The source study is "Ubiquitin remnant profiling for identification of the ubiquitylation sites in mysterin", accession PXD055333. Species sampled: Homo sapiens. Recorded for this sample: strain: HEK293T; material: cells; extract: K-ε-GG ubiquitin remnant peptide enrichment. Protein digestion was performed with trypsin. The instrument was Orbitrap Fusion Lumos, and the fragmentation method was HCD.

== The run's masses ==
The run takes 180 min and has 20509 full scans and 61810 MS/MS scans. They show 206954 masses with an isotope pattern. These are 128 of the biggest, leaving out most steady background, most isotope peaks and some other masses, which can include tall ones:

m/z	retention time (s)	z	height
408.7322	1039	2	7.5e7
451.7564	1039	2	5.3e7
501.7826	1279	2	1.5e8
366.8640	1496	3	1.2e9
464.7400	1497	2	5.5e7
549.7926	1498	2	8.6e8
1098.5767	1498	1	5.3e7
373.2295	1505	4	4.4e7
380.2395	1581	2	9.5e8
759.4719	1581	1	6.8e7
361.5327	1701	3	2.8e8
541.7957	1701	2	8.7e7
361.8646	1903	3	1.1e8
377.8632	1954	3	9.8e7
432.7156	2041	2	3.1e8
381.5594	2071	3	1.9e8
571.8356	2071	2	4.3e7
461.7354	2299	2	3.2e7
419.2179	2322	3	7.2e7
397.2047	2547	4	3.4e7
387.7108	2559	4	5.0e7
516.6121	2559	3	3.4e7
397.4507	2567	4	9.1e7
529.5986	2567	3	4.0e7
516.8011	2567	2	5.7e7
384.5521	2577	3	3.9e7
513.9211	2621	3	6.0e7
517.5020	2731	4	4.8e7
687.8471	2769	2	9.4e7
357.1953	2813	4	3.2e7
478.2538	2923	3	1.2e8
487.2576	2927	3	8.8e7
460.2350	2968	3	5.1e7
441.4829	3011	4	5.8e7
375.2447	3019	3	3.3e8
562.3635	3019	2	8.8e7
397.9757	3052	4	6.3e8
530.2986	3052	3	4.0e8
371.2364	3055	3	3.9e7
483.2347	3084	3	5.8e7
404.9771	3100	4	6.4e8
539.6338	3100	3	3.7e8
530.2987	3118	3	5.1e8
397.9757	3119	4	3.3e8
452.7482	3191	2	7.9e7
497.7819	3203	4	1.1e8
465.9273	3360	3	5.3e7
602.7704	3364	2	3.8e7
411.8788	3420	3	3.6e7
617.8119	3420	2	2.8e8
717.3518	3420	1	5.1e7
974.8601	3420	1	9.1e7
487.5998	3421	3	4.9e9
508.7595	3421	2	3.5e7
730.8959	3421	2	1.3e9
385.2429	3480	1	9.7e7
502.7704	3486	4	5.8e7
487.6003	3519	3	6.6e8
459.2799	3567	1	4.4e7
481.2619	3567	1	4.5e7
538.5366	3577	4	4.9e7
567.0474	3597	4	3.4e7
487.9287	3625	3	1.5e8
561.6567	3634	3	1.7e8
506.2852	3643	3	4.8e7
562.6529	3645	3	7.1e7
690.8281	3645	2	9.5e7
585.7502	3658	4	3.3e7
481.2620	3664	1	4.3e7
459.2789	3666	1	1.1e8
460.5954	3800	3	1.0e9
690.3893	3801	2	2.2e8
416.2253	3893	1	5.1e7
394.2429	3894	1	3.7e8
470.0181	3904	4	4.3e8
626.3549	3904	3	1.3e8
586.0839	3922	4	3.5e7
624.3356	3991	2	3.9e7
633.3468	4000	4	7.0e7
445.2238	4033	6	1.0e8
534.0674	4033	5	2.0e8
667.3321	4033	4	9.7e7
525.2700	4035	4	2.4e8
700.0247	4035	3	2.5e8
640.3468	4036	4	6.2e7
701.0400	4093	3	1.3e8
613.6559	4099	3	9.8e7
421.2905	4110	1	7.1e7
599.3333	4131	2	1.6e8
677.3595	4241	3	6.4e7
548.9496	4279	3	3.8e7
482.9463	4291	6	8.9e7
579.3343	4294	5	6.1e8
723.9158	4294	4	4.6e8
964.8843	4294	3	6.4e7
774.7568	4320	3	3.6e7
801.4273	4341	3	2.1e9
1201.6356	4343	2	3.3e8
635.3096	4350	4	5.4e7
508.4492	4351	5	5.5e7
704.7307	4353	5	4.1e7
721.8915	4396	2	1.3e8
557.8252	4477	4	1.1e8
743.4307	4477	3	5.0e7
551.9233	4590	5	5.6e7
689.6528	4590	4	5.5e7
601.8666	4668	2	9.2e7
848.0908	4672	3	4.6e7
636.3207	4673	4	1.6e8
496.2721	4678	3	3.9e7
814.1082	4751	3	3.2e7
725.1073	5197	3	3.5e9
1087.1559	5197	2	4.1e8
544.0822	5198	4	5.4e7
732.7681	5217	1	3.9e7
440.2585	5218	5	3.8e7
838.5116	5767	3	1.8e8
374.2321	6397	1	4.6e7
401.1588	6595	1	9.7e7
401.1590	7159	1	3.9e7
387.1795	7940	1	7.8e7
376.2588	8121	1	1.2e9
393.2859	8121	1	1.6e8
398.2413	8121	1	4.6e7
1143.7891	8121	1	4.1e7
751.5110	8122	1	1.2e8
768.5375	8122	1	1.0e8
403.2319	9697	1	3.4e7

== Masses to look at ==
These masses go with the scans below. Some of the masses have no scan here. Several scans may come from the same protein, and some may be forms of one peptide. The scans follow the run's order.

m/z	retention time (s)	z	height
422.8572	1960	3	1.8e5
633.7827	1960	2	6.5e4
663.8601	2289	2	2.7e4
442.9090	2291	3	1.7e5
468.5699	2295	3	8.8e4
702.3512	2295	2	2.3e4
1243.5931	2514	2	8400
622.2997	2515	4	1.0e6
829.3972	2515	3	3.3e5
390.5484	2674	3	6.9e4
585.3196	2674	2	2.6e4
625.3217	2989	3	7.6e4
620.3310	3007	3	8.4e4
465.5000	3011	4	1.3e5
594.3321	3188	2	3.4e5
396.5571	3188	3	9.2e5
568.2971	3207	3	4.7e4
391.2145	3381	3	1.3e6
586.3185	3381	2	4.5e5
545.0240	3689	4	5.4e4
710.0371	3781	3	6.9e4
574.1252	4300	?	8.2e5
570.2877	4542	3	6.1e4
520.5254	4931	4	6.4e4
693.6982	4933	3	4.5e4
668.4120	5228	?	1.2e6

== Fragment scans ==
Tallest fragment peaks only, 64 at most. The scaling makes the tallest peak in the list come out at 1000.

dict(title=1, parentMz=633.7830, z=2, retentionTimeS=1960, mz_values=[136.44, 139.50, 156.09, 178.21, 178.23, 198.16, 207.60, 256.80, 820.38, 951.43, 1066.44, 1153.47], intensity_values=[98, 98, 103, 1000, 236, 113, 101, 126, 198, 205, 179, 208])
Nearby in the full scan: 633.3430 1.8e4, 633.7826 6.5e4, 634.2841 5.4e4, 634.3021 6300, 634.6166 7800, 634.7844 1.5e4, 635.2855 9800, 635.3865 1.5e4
Annotation:
- 820.38: y5
- 951.43: y6
- 1066.44: y7
- 1153.47: y8
Peptide call: ISDMC[Carbamidomethyl]K[GG]ENR
Reliability: 99%
Other possibilities: none close

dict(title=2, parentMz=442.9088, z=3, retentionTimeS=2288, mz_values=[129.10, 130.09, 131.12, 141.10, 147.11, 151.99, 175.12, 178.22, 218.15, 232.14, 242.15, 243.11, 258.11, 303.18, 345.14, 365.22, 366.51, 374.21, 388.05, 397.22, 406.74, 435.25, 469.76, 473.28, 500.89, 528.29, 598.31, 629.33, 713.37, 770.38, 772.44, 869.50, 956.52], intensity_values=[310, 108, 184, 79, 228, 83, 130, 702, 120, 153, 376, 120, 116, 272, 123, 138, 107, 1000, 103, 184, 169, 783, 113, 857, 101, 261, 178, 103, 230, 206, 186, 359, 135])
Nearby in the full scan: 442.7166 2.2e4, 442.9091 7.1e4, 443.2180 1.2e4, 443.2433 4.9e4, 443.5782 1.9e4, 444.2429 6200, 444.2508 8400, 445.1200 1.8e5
Annotation:
- 175.12: y1
- 232.14: y2
- 303.18: y3
- 374.21: y4
- 473.28: y5
- 772.44: y7
- 869.50: y8
- 435.25: y8^2
- 956.52: y9
- 242.15: b2
- 469.76: y9-H2O^2
- 598.31: y11-H2O^2
- 258.11: internal QE
- 345.14: internal QES
- 397.22: internal PGK[GG]
Peptide call: IQESPGK[GG]VAAGR
Reliability: 99%
Other possibilities: none close

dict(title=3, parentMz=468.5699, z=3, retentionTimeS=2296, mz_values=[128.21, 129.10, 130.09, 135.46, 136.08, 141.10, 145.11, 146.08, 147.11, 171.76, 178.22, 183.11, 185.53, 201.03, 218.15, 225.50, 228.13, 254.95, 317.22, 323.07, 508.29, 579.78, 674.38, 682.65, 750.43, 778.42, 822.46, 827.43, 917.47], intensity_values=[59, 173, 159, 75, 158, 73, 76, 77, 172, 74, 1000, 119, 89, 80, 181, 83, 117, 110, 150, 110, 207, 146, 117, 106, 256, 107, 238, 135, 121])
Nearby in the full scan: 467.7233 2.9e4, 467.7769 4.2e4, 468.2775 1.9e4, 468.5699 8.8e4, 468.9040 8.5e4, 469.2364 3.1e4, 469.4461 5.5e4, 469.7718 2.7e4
Annotation:
- 147.11: y1
- 218.15: y2
- 317.22: y3
- 674.38: y5
- 917.47: y7
- 228.13: b2
- 129.10: y1-H2O
- 130.09: y1-NH3
- 579.78: y9-H2O^2
Peptide call: LNQMDQDK[GG]VAK
Reliability: 99%
Other possibilities: none close

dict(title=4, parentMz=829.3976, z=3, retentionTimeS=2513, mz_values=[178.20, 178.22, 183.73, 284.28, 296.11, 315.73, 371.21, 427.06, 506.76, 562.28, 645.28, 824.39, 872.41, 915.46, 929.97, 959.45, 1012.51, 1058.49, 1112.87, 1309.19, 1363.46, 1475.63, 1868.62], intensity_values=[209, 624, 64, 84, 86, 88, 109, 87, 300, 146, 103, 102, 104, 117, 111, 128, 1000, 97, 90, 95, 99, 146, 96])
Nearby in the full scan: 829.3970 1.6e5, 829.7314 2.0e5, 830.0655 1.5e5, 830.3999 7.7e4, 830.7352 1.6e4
Annotation:
- 915.46: y8
- 1012.51: y9
- 506.76: y9^2
- 371.21: b3
- 872.41: b8
- 959.45: b9
- 562.28: y10-NH3^2
Peptide call: AGK[GG]EESGVSVSNSQPTNESHSIK
Reliability: 90%
Other possibilities: none close

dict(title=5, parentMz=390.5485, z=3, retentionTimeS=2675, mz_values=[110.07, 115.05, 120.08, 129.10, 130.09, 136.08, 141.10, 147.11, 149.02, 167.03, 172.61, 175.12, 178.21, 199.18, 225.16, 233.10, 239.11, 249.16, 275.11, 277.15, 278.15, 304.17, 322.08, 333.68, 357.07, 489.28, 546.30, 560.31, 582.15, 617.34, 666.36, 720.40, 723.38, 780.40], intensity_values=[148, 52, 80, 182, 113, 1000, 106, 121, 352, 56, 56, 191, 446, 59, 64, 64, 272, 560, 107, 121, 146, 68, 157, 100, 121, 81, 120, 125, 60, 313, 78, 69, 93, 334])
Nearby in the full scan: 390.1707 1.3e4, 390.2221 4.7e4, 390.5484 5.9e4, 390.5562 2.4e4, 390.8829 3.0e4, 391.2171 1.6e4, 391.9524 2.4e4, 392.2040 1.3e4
Annotation:
- 175.12: y1
- 304.17: y2
- 546.30: y3
- 617.34: y4
- 780.40: y5
- 277.15: b2
- 249.16: a2
- 136.08: imm(Y)
Peptide call: YIIYAK[GG]ER
Reliability: 99%
Other possibilities: none close

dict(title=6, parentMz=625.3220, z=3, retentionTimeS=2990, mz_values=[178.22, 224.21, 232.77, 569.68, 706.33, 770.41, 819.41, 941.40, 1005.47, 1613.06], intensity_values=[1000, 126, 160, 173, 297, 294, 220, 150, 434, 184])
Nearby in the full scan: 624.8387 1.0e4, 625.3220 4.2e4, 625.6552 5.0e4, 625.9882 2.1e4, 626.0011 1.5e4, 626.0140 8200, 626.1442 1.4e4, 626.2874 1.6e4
Annotation:
- 706.33: y6
- 819.41: y7
- 1005.47: y9
- 770.41: b6
Peptide call: K[GG]DNKVAVGELTDEDVK
Reliability: 45%
Other possibilities: KDNK[GG]VAVGELTDEDVK 45%
These differ only in where the modification sits.

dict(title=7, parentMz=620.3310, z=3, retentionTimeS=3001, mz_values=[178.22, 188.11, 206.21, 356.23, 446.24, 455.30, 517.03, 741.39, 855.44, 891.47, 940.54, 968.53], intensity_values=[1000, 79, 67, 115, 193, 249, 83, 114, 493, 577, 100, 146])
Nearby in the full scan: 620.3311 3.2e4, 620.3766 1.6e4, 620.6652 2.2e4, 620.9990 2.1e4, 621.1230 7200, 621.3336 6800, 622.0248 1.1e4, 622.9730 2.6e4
Annotation:
- 891.47: y8
- 446.24: y8^2
- 741.39: b7
- 855.44: b8
Peptide call: RIPSTDANLPSGGK[GG]GFK
Reliability: 55%
Other possibilities: none close

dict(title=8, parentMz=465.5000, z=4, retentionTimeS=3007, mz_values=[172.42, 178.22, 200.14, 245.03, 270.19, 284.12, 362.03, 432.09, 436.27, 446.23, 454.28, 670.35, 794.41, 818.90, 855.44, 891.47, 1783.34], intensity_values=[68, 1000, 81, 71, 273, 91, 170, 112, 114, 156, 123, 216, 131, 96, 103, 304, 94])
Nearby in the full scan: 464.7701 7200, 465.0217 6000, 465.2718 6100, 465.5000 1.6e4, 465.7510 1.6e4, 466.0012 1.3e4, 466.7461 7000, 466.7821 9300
Annotation:
- 794.41: y7
- 891.47: y8
- 446.23: y8^2
- 270.19: b2
- 454.28: b4
- 670.35: b6
- 855.44: b8
- 436.27: b4-H2O
Peptide call: RIPSTDANLPSGGK[GG]GFK
Reliability: 90%
Other possibilities: none close

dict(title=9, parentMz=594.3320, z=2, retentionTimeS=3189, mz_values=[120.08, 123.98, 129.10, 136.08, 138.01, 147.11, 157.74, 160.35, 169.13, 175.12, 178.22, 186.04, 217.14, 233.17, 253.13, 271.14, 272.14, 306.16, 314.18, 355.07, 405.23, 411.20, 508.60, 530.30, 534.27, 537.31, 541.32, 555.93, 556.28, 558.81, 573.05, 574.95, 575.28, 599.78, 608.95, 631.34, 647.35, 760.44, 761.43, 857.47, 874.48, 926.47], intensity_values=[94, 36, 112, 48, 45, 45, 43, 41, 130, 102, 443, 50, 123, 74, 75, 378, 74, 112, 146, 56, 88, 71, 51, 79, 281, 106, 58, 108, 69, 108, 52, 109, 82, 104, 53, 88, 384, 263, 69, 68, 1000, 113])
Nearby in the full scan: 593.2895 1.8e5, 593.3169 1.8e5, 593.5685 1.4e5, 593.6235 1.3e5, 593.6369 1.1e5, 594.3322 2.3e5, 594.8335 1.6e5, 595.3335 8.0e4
Annotation:
- 175.12: y1
- 306.16: y2
- 405.23: y3
- 534.27: y4
- 647.35: y5
- 760.44: y6
- 874.48: y7
- 558.81: y8^2
- 314.18: b2
- 411.20: b3-NH3
Peptide call: AK[GG]NLIEVMR
Reliability: 99%
Other possibilities: none close

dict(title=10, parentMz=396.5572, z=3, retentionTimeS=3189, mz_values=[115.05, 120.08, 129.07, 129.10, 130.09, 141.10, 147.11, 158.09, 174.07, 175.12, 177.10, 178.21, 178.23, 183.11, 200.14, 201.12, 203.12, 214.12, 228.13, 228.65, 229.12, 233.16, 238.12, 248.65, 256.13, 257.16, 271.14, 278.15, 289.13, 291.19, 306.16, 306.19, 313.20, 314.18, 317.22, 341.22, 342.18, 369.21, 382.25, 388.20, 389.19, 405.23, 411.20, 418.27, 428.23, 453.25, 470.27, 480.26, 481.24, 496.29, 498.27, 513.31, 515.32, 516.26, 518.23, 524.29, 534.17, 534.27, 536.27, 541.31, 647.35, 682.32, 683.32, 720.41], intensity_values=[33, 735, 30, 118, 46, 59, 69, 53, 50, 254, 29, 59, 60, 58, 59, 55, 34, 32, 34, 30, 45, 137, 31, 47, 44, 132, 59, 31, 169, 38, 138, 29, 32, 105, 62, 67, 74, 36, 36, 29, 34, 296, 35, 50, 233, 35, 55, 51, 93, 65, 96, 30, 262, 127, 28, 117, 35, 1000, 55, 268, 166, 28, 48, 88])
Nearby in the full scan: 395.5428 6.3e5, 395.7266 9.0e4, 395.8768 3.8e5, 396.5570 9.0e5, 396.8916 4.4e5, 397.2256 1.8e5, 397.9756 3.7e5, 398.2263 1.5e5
Same neutral mass as scan 9, in a different charge state and at about the same time. Shared peaks include scan 9's b2, y1, y2, y3, y4 and y5.
Annotation:
- 175.12: y1
- 306.16: y2
- 405.23: y3
- 203.12: y3^2
- 534.27: y4
- 647.35: y5
- 314.18: b2
- 428.23: b3
- 541.31: b4
- 158.09: y1-NH3
- 289.13: y2-NH3
- 388.20: y3-NH3
- 516.26: y4-H2O
- 411.20: b3-NH3
- 524.29: b4-NH3
- 498.27: b8-H2O^2
- 513.31: a4
- 200.14: internal NL-CO
- 201.12: internal EV-CO
- 228.13: internal NL
- 229.12: internal EV
- 341.22: internal NLI
- 470.27: internal K[GG]NL
Peptide call: AK[GG]NLIEVMR
Reliability: 99%
Other possibilities: none close

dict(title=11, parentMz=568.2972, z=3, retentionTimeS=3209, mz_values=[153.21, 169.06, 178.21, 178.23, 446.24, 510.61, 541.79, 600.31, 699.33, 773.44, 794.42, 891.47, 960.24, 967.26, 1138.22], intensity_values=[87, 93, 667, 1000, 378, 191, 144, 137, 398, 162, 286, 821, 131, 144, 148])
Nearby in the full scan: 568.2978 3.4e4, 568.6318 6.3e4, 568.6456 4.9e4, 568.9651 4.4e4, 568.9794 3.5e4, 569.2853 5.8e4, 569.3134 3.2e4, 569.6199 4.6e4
Annotation:
- 794.42: y7
- 891.47: y8
- 446.24: y8^2
- 699.33: b7
Peptide call: IPSTDANLPSGGK[GG]GFK
Reliability: 45%
Other possibilities: IPSTDANLPSGGKGFK[GG] 10%
These differ only in where the modification sits.

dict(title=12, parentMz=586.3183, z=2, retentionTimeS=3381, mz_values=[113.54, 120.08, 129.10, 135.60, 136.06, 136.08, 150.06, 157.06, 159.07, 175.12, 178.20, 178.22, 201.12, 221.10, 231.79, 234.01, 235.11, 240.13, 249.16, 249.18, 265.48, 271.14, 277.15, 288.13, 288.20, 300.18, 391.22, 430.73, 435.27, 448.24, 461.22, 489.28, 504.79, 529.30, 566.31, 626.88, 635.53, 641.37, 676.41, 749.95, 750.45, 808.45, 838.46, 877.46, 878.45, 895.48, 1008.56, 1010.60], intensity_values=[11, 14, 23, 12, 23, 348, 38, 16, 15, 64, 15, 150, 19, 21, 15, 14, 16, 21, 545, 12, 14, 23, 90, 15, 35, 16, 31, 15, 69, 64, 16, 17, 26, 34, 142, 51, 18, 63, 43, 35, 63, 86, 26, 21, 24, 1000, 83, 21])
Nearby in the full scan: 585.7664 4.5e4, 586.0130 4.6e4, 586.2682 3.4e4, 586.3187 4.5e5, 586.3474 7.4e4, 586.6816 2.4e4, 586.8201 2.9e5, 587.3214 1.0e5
Annotation:
- 175.12: y1
- 288.20: y2
- 435.27: y3
- 566.31: y4
- 808.45: y5
- 895.48: y6
- 448.24: y6^2
- 1008.56: y7
- 504.79: y7^2
- 277.15: b2
- 877.46: y6-H2O
- 878.45: y6-NH3
- 249.16: a2
- 201.12: internal IS
- 461.22: internal SK[GG]M
- 120.08: imm(F)
- 136.08: imm(Y)
Peptide call: YISK[GG]MFLR
Reliability: 99%
Other possibilities: none close

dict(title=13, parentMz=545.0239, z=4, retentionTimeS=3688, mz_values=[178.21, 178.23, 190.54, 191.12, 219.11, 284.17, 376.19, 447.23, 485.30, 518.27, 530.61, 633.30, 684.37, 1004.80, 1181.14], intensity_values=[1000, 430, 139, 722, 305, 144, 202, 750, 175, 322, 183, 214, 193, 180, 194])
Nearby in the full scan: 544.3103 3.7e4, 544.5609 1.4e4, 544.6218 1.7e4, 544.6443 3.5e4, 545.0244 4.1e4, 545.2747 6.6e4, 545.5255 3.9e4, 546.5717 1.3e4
Annotation:
- 376.19: y3
- 447.23: y4
- 518.27: y5
- 633.30: y6
- 219.11: b2
- 191.12: a2
Peptide call: AFAETHIK[GG]GFTLNDAANSR
Reliability: 90%
Other possibilities: none close

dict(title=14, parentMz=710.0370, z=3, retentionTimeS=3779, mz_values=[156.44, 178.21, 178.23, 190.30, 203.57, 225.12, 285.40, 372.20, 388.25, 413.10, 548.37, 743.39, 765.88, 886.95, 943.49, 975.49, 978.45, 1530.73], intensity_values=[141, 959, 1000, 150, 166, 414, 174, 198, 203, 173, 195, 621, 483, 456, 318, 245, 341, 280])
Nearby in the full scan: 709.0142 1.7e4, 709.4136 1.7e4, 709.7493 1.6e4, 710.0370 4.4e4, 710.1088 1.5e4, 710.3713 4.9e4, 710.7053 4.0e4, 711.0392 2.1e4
Annotation:
- 388.25: y3
- 743.39: y6
- 372.20: y6^2
- 975.49: y8
- 1530.73: y12
- 765.88: y12^2
- 886.95: y14^2
- 943.49: y15^2
- 225.12: b2-H2O
Peptide call: [Acetyl]-SLLNKPK[GG]SEMTPEELQK
Reliability: 85%
Other possibilities: none close

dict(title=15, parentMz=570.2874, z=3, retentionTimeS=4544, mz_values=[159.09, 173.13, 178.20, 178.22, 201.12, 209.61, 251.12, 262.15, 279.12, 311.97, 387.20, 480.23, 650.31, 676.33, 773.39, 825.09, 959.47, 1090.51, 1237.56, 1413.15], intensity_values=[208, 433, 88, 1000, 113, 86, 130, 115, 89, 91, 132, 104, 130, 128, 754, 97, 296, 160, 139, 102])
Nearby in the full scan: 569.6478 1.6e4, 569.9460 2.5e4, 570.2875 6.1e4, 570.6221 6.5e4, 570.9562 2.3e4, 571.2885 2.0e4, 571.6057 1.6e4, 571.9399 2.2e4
Annotation:
- 262.15: y2
- 676.33: y5
- 773.39: y6
- 387.20: y6^2
- 959.47: y7
- 480.23: y7^2
- 1090.51: y8
- 1237.56: y9
- 201.12: b2
- 173.13: a2
- 251.12: internal FM-CO
- 279.12: internal FM
- 159.09: imm(W)
Peptide call: SLTAVFMWPGK[GG]DSR
Reliability: 99%
Other possibilities: none close

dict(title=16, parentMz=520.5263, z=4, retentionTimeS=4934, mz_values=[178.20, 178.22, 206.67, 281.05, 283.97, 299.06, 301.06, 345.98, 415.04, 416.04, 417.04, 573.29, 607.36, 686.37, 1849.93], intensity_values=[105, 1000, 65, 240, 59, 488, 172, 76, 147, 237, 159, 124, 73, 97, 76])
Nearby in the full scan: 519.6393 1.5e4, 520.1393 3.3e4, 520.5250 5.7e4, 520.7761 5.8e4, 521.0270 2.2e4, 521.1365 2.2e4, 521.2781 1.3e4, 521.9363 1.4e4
Annotation:
- 607.36: y4
- 1849.93: y15
- 573.29: b5
- 686.37: b6
Peptide call: TKDDIIIC[Carbamidomethyl]EIGDVFK[GG]AK
Reliability: 85%
Other possibilities: TKDDIIIC[Carbamidomethyl]EIGDVFKAK[GG] 5%
These differ only in where the modification sits.

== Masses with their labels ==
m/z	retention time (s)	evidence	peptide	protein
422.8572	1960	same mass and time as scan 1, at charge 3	ISDMC[Carbamidomethyl]K[GG]ENR	MCM2
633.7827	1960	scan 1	ISDMC[Carbamidomethyl]K[GG]ENR	MCM2
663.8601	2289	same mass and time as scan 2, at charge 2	IQESPGK[GG]VAAGR	MCM2
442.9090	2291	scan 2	IQESPGK[GG]VAAGR	MCM2
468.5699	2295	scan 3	LNQMDQDK[GG]VAK	MCM2
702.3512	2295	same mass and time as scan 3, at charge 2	LNQMDQDK[GG]VAK	MCM2
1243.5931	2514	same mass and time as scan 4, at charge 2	AGK[GG]EESGVSVSNSQPTNESHSIK	SLC29A1
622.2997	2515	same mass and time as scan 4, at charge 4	AGK[GG]EESGVSVSNSQPTNESHSIK	SLC29A1
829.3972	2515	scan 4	AGK[GG]EESGVSVSNSQPTNESHSIK	SLC29A1
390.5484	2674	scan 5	YIIYAK[GG]ER	MCM2
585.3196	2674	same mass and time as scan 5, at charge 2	YIIYAK[GG]ER	MCM2
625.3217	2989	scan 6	K[GG]DNKVAVGELTDEDVK (site uncertain)	MCM2
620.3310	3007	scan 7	RIPSTDANLPSGGK[GG]GFK (uncertain)	RAB22A, if the peptide is right
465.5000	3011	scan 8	RIPSTDANLPSGGK[GG]GFK	RAB22A
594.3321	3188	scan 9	AK[GG]NLIEVMR	SAMM50
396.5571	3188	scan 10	AK[GG]NLIEVMR	SAMM50
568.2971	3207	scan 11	IPSTDANLPSGGK[GG]GFK (only a guess)	RAB22A, if the peptide is right
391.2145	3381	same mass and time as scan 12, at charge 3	YISK[GG]MFLR	SNRPD2
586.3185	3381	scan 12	YISK[GG]MFLR	SNRPD2
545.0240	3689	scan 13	AFAETHIK[GG]GFTLNDAANSR	LRPPRC
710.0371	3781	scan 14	[Acetyl]-SLLNKPK[GG]SEMTPEELQK	SNRPD2
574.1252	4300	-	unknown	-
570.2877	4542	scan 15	SLTAVFMWPGK[GG]DSR	SLC29A1
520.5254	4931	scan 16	TKDDIIIC[Carbamidomethyl]EIGDVFK[GG]AK (site uncertain)	SAMM50
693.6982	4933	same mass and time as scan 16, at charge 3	TKDDIIIC[Carbamidomethyl]EIGDVFK[GG]AK (site uncertain)	SAMM50
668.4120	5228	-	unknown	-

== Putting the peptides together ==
- Scans 1, 2, 3, 5 and 6: 5 peptides of DNA replication licensing factor MCM2 (MCM2, P49736). These scans cover residues 219-227, 378-389, 447-462, 723-730 and 735-745 of its 904 residues.
- Scans 4 and 15: 2 peptides of Equilibrative nucleoside transporter 1 (SLC29A1, Q99808). These scans cover residues 261-283 and 346-359 of its 456 residues.
- Scans 9, 10 and 16: 2 peptides of Sorting and assembly machinery component 50 homolog (SAMM50, Q9Y512). These scans cover residues 58-81 of its 469 residues.
- Scans 12 and 14: 2 peptides of Small nuclear ribonucleoprotein Sm D2 (SNRPD2, P62316). These scans cover residues 2-18 and 95-102 of its 118 residues.